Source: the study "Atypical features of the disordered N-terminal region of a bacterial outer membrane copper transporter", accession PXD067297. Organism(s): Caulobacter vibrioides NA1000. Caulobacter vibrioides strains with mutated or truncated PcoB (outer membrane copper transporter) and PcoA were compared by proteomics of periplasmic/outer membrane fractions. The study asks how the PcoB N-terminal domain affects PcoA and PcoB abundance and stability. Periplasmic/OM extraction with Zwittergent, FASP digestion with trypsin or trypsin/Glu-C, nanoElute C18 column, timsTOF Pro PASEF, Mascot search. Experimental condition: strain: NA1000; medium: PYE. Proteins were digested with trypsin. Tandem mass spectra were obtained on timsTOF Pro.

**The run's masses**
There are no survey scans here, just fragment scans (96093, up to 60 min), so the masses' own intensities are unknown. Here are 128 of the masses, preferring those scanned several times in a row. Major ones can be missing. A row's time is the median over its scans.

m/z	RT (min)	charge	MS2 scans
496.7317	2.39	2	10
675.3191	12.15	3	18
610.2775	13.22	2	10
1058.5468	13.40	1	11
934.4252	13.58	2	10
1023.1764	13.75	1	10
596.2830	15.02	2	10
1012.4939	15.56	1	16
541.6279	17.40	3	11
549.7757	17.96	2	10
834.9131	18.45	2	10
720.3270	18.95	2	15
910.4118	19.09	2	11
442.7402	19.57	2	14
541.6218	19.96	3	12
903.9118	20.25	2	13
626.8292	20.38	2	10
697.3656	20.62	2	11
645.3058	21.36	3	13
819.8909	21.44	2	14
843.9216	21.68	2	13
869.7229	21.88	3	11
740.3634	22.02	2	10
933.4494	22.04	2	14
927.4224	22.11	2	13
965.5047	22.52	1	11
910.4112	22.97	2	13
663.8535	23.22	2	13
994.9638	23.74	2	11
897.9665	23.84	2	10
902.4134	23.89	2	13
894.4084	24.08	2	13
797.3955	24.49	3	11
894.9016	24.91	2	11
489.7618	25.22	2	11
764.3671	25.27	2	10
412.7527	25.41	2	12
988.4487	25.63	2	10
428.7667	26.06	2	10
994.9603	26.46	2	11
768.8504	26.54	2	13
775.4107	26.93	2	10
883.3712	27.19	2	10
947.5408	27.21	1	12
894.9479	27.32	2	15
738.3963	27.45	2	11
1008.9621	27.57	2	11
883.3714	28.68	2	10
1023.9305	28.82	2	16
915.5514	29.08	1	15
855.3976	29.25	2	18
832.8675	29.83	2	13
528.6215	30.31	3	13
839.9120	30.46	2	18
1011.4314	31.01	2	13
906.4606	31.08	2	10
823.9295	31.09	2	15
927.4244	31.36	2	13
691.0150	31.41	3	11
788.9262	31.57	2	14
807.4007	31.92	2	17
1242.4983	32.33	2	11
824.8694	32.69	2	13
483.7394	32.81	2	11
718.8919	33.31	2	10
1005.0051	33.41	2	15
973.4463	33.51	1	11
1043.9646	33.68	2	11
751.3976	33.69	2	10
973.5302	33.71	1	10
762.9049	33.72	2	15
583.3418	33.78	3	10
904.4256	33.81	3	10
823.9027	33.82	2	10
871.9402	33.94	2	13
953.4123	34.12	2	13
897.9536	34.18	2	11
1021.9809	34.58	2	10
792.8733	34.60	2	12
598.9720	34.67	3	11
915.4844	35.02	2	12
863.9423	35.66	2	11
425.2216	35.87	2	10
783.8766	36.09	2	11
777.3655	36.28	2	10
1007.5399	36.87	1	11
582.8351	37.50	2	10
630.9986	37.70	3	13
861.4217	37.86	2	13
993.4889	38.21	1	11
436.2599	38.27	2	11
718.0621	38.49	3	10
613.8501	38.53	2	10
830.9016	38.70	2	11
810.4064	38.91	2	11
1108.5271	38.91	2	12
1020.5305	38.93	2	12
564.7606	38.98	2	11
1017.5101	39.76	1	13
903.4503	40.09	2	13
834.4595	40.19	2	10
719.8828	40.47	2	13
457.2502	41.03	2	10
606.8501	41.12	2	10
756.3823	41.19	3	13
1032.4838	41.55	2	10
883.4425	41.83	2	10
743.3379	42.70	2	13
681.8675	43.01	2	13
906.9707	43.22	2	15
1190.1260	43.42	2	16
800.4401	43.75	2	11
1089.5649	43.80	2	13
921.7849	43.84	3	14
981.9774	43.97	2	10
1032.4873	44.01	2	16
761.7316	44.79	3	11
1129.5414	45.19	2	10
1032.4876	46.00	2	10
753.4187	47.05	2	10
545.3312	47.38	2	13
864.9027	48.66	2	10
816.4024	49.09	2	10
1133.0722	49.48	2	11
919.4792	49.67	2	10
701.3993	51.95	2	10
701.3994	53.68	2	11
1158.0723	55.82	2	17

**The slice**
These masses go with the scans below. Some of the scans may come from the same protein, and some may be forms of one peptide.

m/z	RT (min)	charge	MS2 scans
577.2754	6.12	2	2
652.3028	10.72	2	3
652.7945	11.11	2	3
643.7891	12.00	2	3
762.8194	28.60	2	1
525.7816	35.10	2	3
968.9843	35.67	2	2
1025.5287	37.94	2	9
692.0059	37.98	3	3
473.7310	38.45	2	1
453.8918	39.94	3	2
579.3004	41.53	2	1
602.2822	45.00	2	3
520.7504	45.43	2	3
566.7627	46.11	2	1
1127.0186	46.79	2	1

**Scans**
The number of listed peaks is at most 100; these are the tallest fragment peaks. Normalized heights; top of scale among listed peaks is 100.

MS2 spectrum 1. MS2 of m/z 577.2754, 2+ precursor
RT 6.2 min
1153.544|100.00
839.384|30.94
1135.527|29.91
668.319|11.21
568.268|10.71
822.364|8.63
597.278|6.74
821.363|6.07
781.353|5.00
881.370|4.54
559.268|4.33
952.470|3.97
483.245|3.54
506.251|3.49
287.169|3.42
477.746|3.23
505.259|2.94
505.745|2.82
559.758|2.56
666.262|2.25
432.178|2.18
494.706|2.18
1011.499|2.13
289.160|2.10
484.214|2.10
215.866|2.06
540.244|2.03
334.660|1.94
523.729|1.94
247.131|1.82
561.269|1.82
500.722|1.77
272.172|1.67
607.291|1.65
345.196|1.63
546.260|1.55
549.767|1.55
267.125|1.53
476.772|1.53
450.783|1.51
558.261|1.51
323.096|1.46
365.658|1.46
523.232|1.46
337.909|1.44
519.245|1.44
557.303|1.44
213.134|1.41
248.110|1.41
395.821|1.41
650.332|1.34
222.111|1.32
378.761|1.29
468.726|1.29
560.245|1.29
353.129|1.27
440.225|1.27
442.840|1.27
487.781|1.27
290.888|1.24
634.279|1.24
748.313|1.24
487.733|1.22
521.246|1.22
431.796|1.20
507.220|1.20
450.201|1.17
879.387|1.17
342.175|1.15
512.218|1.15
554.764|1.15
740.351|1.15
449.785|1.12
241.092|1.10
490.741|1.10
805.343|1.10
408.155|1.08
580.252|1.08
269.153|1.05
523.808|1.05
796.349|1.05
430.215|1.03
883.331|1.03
Candidate sequences: {"GSGIGNANH[Carbamidomethyl]NR": "probable"}
From: TonB dependent receptor (CCNA_03615, A0A0H3CDK2)
Fragment annotation:
289.160,y2
334.660,y5^2
342.175,GIGN internal
483.245,y3
505.259,y9^2
540.244,b7-NH3
568.268,precursor-H2O^2
580.252,y4-NH3
597.278,y4
668.319,y5
822.364,y7-NH3
839.384,y7
952.470,y8
1153.544,precursor

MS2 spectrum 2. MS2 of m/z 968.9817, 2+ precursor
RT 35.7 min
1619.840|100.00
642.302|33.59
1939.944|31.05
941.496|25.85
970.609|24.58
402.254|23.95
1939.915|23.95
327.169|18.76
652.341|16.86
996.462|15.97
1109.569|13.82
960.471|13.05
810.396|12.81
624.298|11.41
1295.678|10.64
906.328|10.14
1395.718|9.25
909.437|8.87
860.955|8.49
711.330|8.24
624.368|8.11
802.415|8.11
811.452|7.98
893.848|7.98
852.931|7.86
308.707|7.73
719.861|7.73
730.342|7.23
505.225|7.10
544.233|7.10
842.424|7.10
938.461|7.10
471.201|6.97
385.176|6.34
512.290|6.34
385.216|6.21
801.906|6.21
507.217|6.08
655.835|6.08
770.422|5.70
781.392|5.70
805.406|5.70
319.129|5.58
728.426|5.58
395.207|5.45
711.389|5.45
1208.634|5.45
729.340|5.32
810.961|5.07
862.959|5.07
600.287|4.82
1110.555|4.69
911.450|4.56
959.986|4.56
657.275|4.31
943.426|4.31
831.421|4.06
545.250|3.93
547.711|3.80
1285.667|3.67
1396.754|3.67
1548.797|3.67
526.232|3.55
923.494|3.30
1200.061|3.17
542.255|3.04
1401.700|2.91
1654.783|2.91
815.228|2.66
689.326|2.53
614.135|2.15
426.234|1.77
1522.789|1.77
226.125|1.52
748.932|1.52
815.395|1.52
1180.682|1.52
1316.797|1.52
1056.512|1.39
Candidate sequences: {"SETPGAVSVISQESYINR": "confident"}
From: TonB dependent receptor (CCNA_03615, A0A0H3CDK2)
Fragment annotation:
327.169,TPGA internal
385.216,y3-NH3
624.298,b7-H2O
642.302,b7
652.341,y5
711.330,b8-H2O
729.340,b8
781.392,y6
801.906,y15-NH3^2
802.415,y15-NH3^2 13C
810.396,b9-H2O
860.955,y16^2
909.437,y7
923.494,b10-H2O
941.496,b10
959.986,precursor-H2O^2
960.471,precursor-NH3^2
996.462,y8
1109.569,y9
1208.634,y10
1295.678,y11
1522.789,y14
1619.840,y15

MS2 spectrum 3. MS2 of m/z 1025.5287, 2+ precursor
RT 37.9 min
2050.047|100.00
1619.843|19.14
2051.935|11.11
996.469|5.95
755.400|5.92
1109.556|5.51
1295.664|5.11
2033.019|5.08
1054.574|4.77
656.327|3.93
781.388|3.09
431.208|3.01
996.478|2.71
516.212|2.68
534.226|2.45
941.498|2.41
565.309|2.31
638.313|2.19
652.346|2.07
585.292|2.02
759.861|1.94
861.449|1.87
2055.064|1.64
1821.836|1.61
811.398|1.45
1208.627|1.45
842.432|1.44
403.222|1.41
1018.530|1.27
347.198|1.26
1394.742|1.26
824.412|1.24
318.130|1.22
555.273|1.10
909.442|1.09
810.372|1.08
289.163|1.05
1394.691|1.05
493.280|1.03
Relative to scan 2, this peptide measures about 113.09 Da heavier. The peaks in common include scan 2's y5, y6, y7, y8, y9, y10, y11 and y15. Moved by the same mass: that scan's b7 to 755.400 (b8 here), b8 to 842.432 (b9 here), b10 to 1054.574 (b11 here).
Candidate sequences: {"LSETPGAVSVISQESYINR": "confident"}
From: TonB dependent receptor (CCNA_03615, A0A0H3CDK2)
Fragment annotation:
289.163,y2
318.130,SET internal
403.222,a4
431.208,b4
555.273,y9^2
565.309,y4
585.292,b6
638.313,b7-H2O
652.346,y5
656.327,b7
755.400,b8
781.388,y6
824.412,b9-H2O
842.432,b9
909.442,y7
941.498,b10
996.478,y8
1054.574,b11
1109.556,y9
1208.627,y10
1295.664,y11
1394.742,y12
1619.843,y15
2050.047,precursor

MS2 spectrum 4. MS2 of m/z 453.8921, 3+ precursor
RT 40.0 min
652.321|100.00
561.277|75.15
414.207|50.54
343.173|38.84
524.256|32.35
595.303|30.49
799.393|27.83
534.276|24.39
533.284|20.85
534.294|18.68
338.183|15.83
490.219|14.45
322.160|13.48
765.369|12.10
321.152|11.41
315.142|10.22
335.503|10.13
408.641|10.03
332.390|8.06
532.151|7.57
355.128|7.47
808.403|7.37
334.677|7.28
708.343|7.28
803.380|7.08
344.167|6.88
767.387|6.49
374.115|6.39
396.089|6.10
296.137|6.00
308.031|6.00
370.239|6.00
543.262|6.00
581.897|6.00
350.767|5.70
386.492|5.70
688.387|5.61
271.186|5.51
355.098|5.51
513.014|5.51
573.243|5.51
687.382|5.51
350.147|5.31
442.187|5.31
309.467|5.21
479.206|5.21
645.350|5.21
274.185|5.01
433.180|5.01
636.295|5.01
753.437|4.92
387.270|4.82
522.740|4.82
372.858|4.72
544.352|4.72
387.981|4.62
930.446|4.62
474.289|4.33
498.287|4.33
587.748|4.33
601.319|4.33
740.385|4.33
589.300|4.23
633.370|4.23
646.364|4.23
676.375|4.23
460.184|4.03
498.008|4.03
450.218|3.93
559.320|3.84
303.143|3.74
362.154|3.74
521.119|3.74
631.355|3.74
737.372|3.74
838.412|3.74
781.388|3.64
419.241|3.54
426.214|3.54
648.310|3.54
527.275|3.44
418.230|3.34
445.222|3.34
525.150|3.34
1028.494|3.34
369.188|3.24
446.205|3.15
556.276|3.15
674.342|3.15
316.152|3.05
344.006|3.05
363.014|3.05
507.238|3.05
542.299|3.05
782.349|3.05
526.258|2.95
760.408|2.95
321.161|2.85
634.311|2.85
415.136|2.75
Candidate sequences: {"RADAFFGAWYR": "confident"}
From: TonB dependent receptor (CCNA_03615, A0A0H3CDK2)
Fragment annotation:
321.152,y2-NH3
338.183,y2
343.173,b3
414.207,b4
507.238,y3-NH3
524.256,y3
533.284,a5
543.262,b5-H2O
561.277,b5
595.303,y4
652.321,y5
708.343,b6
737.372,a7
765.369,b7
782.349,y6-NH3
799.393,y6

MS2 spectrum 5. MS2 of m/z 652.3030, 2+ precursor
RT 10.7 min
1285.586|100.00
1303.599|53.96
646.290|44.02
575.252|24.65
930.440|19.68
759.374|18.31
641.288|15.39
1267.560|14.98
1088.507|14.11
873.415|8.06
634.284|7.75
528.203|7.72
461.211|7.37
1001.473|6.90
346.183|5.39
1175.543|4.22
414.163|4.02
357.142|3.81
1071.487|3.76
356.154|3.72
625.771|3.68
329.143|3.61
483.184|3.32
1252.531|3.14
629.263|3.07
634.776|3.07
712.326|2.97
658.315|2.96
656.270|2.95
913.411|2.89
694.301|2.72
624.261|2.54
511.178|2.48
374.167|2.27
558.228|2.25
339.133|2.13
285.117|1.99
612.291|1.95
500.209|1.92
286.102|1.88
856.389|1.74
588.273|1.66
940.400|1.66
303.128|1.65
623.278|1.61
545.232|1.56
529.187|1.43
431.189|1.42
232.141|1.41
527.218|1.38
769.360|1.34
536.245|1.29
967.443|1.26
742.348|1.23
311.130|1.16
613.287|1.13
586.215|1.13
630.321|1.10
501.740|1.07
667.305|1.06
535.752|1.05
Candidate sequences: {"QSSAGNLANDNGR": "confident"}
From: TonB dependent receptor (CCNA_03615, A0A0H3CDK2)
Fragment annotation:
232.141,y2
285.117,b3-H2O
286.102,b3-NH3
303.128,b3
346.183,y3
356.154,b4-H2O
357.142,b4-NH3
374.167,b4
414.163,b5-NH3
431.189,b5
461.211,y4
527.218,b6-H2O
528.203,b6-NH3
535.752,y11-H2O^2
536.245,y11-NH3^2
545.232,b6
558.228,y5-NH3
575.252,y5
588.273,y12^2
629.263,y6-NH3
630.321,a7
641.288,b7-NH3
646.290,y6
658.315,b7
712.326,b8-NH3
742.348,y7-NH3
759.374,y7
856.389,y8-NH3
873.415,y8
913.411,y9-NH3
930.440,y9
1001.473,y10
1071.487,y11-NH3
1088.507,y11
1175.543,y12
1303.599,precursor

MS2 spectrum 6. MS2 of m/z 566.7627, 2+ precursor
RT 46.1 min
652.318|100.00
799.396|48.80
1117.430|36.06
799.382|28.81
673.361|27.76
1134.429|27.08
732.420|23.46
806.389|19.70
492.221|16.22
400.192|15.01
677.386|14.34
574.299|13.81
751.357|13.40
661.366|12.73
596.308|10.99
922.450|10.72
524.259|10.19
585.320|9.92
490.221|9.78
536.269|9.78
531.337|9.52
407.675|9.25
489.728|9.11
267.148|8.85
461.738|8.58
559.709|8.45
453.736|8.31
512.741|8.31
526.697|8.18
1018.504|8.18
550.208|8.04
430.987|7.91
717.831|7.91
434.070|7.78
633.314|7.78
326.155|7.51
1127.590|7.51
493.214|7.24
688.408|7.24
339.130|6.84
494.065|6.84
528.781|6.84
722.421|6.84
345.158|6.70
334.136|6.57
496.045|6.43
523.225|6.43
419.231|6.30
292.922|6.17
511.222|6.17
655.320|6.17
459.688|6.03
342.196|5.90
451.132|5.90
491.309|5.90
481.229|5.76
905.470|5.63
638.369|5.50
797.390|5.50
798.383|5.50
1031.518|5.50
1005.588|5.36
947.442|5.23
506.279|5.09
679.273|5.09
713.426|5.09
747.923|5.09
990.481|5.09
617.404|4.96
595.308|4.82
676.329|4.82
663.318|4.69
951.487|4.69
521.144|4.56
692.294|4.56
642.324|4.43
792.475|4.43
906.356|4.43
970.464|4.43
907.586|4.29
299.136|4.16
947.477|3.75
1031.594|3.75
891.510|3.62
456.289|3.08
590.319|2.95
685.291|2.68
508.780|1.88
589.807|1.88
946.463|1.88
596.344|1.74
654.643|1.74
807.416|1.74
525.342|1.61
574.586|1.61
Against scan 4, this peptide measures about 227.14 Da lighter. The peaks in common include scan 4's y3, y4, y5 and y6. Moved by the same mass: scan 4's b5 to 334.136 (b3 here).
Candidate sequences: {"DAFFGAWYR": "confident"}
From: TonB dependent receptor (CCNA_03615, A0A0H3CDK2)
Fragment annotation:
334.136,b3
400.192,y6^2
524.259,y3
595.308,y4
652.318,y5
799.382,y6
946.463,y7

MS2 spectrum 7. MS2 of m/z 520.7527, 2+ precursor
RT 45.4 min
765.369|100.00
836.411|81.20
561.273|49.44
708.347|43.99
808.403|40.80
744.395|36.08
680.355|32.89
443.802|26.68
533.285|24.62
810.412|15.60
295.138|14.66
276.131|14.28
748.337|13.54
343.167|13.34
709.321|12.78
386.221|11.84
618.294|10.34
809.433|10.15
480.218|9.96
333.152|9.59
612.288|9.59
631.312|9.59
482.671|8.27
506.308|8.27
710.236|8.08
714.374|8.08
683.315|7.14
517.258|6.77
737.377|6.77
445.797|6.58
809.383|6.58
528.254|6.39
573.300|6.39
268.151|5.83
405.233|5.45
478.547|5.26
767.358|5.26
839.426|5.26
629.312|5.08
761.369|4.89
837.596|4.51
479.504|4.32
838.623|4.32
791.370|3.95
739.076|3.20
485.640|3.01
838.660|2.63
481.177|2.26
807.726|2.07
Against scan 4, the neutral mass is about 319.16 Da lighter. Shared peaks include that scan's b3, b5, b6 and b7. Moved by the same mass: that scan's y5 to 333.152 (y3 here), y6 to 480.218 (y4 here).
Candidate sequences: {"RADAFFGAW": "confident"}
From: TonB dependent receptor (CCNA_03615, A0A0H3CDK2)
Fragment annotation:
276.131,y2
333.152,y3
343.167,b3
480.218,y4
561.273,b5
708.347,b6
748.337,b7-NH3
765.369,b7
808.403,a8
836.411,b8

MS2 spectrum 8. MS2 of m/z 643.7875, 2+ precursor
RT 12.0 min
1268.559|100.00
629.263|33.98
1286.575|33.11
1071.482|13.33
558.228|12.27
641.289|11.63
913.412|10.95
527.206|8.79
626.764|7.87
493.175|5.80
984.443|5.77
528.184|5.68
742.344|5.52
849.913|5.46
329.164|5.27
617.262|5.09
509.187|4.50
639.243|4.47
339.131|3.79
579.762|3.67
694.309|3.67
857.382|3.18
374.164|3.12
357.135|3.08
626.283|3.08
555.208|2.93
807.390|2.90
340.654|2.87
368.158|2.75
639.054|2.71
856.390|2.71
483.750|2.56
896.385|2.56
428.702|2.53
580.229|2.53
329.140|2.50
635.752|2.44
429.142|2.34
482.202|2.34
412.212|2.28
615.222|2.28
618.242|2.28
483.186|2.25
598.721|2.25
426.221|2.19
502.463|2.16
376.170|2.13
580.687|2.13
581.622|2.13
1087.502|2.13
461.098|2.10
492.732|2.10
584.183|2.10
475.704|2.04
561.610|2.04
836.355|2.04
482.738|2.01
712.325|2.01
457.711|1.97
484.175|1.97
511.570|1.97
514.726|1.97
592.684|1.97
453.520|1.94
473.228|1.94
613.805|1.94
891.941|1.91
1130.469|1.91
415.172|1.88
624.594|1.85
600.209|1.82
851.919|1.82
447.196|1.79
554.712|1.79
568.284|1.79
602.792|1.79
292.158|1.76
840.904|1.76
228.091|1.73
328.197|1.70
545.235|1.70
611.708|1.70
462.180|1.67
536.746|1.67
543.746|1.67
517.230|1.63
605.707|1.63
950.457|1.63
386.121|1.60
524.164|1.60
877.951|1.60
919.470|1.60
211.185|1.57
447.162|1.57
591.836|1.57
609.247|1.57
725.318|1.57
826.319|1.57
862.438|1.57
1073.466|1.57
Relative to scan 5, the neutral mass is about 17.03 Da lighter. Shared peaks include that scan's b4 and b6. Moved by the same mass: scan 5's y5 to 558.228, y6 to 629.263, y7 to 742.344, y8 to 856.390, y9 to 913.412.
Candidate sequences: {"QSSAGNLANDN[Ammonia-loss]GR": "possible", "QSSAGNLAN[Ammonia-loss]DNGR": "unlikely"}
From: TonB dependent receptor (CCNA_03615, A0A0H3CDK2), if the peptide is right
Fragment annotation, taking the likeliest candidate:
357.135,b4-NH3
374.164,b4
428.702,y8^2
492.732,y10^2
545.235,b6
558.228,y5
579.762,y12^2
629.263,y6
641.289,b7-NH3
712.325,b8-NH3
725.318,y7-NH3
742.344,y7
856.390,y8
896.385,y9-NH3
913.412,y9
984.443,y10
1071.482,y11
1286.575,precursor

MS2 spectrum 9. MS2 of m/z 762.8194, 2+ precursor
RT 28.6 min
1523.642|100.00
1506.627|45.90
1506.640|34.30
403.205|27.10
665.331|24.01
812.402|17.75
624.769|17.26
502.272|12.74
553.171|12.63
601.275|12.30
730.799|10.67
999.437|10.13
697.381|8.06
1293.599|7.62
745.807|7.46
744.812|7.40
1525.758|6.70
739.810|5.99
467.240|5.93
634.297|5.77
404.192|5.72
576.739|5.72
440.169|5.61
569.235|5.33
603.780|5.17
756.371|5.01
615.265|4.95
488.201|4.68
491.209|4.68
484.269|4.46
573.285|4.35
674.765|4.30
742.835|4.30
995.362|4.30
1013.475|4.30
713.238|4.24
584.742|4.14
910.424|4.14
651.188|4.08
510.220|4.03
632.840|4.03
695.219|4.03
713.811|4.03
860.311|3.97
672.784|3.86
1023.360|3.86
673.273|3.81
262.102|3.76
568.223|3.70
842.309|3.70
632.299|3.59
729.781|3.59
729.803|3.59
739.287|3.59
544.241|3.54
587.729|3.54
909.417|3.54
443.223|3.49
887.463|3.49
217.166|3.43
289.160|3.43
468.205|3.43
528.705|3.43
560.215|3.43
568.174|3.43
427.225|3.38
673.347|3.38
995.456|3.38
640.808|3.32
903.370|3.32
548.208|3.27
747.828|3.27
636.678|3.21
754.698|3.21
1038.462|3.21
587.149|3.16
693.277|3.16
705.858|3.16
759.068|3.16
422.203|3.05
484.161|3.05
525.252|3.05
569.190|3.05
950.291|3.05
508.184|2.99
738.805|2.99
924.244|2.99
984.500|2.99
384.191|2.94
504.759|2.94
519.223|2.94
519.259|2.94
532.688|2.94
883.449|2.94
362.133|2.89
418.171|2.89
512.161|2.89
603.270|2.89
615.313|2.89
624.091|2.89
Candidate sequences: {"SGDLDSNFYVNNR plus an aluminium ion in place of three protons (+23.958 Da), site not determined": "probable"}
From: TonB dependent receptor (CCNA_03615, A0A0H3CDK2)
Fragment annotation:
289.160,y2
403.205,y3
484.161,a5
502.272,y4
512.161,b5
665.331,y5
695.219,b7-H2O
713.238,b7
812.402,y6
860.311,b8
909.417,y7-NH3
995.362,a9
995.456,y8-H2O
1013.475,y8
1023.360,b9

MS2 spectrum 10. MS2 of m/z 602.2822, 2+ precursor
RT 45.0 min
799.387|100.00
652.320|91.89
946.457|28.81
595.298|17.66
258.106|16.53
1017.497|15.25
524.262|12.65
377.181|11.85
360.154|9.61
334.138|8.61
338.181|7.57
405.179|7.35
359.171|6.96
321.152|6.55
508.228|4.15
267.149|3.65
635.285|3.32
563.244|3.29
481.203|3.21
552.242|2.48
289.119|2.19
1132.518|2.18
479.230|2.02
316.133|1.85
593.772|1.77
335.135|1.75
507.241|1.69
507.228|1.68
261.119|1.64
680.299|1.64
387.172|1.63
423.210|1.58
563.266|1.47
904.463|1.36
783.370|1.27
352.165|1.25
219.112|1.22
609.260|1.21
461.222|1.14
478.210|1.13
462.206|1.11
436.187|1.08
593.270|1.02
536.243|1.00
Compared with scan 6, this peptide measures about 71.04 Da heavier. Recurring here: that scan's y3, y4, y5, y6 and y7. Shifted by that mass: that scan's b3 to 405.179 (b4 here).
Candidate sequences: {"ADAFFGAWYR": "confident"}
From: TonB dependent receptor (CCNA_03615, A0A0H3CDK2)
Fragment annotation:
219.112,AF internal
258.106,b3
321.152,y2-NH3
334.138,DAF internal
338.181,y2
352.165,FFG internal
377.181,a4
405.179,b4
478.210,GAWY internal
507.241,y3-NH3
524.262,y3
552.242,b5
593.270,precursor-H2O^2
593.772,precursor-NH3^2
595.298,y4
609.260,b6
635.285,y5-NH3
652.320,y5
680.299,b7
799.387,y6
946.457,y7
1017.497,y8
1132.518,y9

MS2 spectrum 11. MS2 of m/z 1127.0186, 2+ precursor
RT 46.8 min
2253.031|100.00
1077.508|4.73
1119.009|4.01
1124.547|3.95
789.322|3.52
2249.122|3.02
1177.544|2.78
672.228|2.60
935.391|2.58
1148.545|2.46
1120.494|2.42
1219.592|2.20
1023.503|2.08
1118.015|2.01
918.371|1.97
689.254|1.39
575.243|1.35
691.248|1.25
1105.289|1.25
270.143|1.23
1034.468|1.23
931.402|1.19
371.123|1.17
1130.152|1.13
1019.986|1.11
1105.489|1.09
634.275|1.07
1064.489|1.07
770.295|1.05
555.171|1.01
Candidate sequences: {"QSGDWDVFVAATNQTSQGWR": "probable"}
From: TonB dependent receptor (CCNA_03615, A0A0H3CDK2)
Fragment annotation:
371.123,b4-NH3
672.228,b6-NH3
689.254,b6
918.371,b8-NH3
935.391,b8
1034.468,b9
1077.508,y9
1105.489,b10
1118.015,precursor-H2O^2
1148.545,y10
1219.592,y11
2253.031,precursor

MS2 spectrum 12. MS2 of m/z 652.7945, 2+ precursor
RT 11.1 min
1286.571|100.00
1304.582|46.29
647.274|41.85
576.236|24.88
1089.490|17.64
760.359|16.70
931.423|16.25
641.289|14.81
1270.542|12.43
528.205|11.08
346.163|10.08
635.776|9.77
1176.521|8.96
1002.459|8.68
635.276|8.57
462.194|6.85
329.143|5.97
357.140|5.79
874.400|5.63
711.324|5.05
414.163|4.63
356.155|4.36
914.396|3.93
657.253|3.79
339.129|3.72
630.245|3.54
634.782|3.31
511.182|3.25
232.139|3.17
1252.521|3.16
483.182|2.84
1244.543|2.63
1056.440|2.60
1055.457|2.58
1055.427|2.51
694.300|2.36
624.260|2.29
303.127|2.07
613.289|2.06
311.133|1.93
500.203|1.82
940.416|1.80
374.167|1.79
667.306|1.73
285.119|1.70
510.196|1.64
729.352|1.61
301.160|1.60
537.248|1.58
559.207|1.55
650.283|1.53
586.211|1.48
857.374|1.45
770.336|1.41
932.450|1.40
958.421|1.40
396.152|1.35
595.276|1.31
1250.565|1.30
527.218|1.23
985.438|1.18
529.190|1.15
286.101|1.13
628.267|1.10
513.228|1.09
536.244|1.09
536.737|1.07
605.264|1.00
Against scan 5, the neutral mass is about 0.98 Da heavier. Shared peaks include scan 5's b3, b4 and y2. Moved by the same mass: that scan's y4 to 462.194, y5 to 576.236, y6 to 647.274, y7 to 760.359, y8 to 874.400.
Candidate sequences: {"QSSAGNLANDN[Deamidated]GR": "confident"}
From: TonB dependent receptor (CCNA_03615, A0A0H3CDK2)
Fragment annotation:
232.139,y2
285.119,b3-H2O
286.101,b3-NH3
303.127,b3
356.155,b4-H2O
357.140,b4-NH3
374.167,b4
414.163,b5-NH3
462.194,y4
527.218,b6-H2O
528.205,b6-NH3
536.244,y11-H2O^2
536.737,y11-NH3^2
559.207,y5-NH3
576.236,y5
630.245,y6-NH3
641.289,b7-NH3
647.274,y6
729.352,b8
760.359,y7
857.374,y8-NH3
874.400,y8
914.396,y9-NH3
931.423,y9
940.416,b10-H2O
958.421,b10
985.438,y10-NH3
1002.459,y10
1089.490,y11
1176.521,y12
1304.582,precursor

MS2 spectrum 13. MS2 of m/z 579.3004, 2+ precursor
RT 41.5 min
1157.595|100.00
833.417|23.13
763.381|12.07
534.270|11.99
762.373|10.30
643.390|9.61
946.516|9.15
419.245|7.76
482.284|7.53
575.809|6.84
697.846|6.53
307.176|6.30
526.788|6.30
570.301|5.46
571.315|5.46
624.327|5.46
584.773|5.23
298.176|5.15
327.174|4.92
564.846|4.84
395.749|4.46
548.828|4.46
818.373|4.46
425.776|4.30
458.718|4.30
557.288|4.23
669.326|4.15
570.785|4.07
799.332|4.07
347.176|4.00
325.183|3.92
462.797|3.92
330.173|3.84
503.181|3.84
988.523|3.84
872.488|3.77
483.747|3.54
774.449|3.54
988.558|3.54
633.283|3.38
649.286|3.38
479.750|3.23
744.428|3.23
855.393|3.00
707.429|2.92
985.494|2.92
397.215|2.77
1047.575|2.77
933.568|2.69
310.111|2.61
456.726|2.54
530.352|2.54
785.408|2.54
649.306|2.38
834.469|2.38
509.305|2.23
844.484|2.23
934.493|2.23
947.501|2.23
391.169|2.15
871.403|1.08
Candidate sequences: {"QT[Dehydrated]LALDDMLR": "probable"}
From: TonB dependent receptor (CCNA_03615, A0A0H3CDK2)
Fragment annotation:
307.176,b3-H2O
325.183,b3
419.245,y3
509.305,b5
534.270,y4
570.301,precursor-H2O^2
570.785,precursor-NH3^2
624.327,b6
649.306,y5
762.373,y6
833.417,y7
946.516,y8
1157.595,precursor

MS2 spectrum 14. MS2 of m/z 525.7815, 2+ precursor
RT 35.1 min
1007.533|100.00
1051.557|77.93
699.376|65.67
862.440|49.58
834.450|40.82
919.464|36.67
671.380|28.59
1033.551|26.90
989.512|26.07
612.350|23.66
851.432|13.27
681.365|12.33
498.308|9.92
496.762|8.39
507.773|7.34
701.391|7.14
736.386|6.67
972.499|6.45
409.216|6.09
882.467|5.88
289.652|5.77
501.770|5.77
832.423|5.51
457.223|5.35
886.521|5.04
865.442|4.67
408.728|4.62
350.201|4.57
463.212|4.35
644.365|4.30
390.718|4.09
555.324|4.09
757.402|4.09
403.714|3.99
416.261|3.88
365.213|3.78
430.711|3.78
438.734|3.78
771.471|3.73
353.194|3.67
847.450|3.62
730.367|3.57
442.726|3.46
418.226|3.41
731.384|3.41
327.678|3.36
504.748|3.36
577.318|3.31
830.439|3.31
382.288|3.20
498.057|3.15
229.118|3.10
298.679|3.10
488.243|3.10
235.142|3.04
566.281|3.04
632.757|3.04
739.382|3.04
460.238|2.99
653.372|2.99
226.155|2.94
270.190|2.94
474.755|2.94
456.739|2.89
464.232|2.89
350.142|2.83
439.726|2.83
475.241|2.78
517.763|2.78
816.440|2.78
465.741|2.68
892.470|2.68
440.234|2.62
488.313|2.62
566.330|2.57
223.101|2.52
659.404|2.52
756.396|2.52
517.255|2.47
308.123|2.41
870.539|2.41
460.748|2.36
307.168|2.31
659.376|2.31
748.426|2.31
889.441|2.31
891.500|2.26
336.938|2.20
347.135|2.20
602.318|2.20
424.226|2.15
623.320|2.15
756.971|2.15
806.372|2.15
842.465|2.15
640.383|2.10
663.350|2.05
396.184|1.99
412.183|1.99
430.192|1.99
Candidate sequences: {"IRLDGGSYGL": "possible", "IRIDGGSYGL": "possible"}
From: TonB dependent receptor (CCNA_03615, A0A0H3CDK2)
Fragment annotation, taking the likeliest candidate:
270.190,b2
308.123,GSY internal
460.238,b9^2
498.308,b4
555.324,b5
612.350,b6
671.380,a7
681.365,b7-H2O
699.376,b7
834.450,a8
862.440,b8
919.464,b9

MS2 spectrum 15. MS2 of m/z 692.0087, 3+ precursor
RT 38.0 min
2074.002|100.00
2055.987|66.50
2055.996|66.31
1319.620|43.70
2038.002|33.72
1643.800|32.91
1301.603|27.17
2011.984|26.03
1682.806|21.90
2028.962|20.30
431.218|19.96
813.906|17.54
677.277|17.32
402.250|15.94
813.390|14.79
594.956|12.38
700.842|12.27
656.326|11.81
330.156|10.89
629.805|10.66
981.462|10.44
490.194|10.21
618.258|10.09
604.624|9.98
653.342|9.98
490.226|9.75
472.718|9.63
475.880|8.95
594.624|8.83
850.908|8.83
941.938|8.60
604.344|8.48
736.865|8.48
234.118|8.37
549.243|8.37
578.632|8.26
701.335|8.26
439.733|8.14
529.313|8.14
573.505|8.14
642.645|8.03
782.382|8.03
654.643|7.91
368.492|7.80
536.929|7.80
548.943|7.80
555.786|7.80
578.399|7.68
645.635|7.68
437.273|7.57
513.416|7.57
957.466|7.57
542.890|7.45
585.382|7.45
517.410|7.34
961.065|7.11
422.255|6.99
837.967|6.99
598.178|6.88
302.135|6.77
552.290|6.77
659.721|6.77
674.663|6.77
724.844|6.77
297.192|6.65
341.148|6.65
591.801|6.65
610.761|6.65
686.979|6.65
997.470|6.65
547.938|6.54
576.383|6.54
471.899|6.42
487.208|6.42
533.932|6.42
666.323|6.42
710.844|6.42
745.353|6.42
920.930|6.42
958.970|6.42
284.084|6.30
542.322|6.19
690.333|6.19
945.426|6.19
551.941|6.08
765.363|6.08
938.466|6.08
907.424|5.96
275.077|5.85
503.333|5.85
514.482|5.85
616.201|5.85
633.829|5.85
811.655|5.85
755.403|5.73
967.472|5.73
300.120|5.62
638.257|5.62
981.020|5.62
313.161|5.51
Candidate sequences: no confident match

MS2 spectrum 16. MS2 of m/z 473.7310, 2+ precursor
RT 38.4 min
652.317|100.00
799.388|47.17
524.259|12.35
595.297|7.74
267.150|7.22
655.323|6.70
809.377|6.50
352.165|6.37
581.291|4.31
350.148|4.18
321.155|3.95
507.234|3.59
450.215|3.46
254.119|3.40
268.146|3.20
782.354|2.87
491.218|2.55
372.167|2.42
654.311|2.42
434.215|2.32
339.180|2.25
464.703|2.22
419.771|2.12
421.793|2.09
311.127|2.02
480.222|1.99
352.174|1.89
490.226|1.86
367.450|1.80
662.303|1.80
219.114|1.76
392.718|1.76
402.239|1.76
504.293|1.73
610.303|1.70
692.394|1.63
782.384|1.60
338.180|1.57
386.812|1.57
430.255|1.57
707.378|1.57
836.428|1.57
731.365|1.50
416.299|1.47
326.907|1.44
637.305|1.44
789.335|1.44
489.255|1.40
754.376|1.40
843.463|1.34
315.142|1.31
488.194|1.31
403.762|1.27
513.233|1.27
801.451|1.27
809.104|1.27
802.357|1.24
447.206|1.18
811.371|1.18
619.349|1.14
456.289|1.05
Against scan 6, the neutral mass is about 186.06 Da lighter. Recurring here: scan 6's y3, y4, y5 and y6.
Candidate sequences: {"FFGAWYR": "confident"}
From: TonB dependent receptor (CCNA_03615, A0A0H3CDK2)
Fragment annotation:
267.150,a2
315.142,GAW internal
321.155,y2-NH3
338.180,y2
350.148,WY internal
352.165,b3
507.234,y3-NH3
524.259,y3
595.297,y4
652.317,y5
782.354,y6-NH3
799.388,y6

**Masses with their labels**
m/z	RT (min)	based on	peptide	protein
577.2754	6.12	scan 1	GSGIGNANH[Carbamidomethyl]NR	TonB dependent receptor (A0A0H3CDK2)
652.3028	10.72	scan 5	QSSAGNLANDNGR	TonB dependent receptor (A0A0H3CDK2)
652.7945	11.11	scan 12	QSSAGNLANDN[Deamidated]GR	TonB dependent receptor (A0A0H3CDK2)
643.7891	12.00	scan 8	QSSAGNLANDN[Ammonia-loss]GR (uncertain)	TonB dependent receptor (A0A0H3CDK2), if the peptide is right
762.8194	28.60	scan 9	SGDLDSNFYVNNR + an aluminium ion in place of three protons (+23.958 Da) (site open)	TonB dependent receptor (A0A0H3CDK2)
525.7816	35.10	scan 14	IRLDGGSYGL (I or L uncertain)	TonB dependent receptor (A0A0H3CDK2)
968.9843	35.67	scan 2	SETPGAVSVISQESYINR	TonB dependent receptor (A0A0H3CDK2)
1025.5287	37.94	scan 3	LSETPGAVSVISQESYINR	TonB dependent receptor (A0A0H3CDK2)
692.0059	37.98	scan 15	not assigned	-
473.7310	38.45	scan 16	FFGAWYR	TonB dependent receptor (A0A0H3CDK2)
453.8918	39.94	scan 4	RADAFFGAWYR	TonB dependent receptor (A0A0H3CDK2)
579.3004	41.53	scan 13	QT[Dehydrated]LALDDMLR	TonB dependent receptor (A0A0H3CDK2)
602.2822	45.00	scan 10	ADAFFGAWYR	TonB dependent receptor (A0A0H3CDK2)
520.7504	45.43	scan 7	RADAFFGAW	TonB dependent receptor (A0A0H3CDK2)
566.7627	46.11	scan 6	DAFFGAWYR	TonB dependent receptor (A0A0H3CDK2)
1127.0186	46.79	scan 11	QSGDWDVFVAATNQTSQGWR	TonB dependent receptor (A0A0H3CDK2)

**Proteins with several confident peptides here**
- Scans 1, 2, 3, 4, 5, 6, 7, 9, 10, 11, 12, 13, 14 and 16: 13 peptides of TonB dependent receptor (CCNA_03615, A0A0H3CDK2). These scans cover residues 59-87, 108-118, 185-194, 204-223, 275-287 and 350-373 of its 686 residues. Scan 8 may belong here too.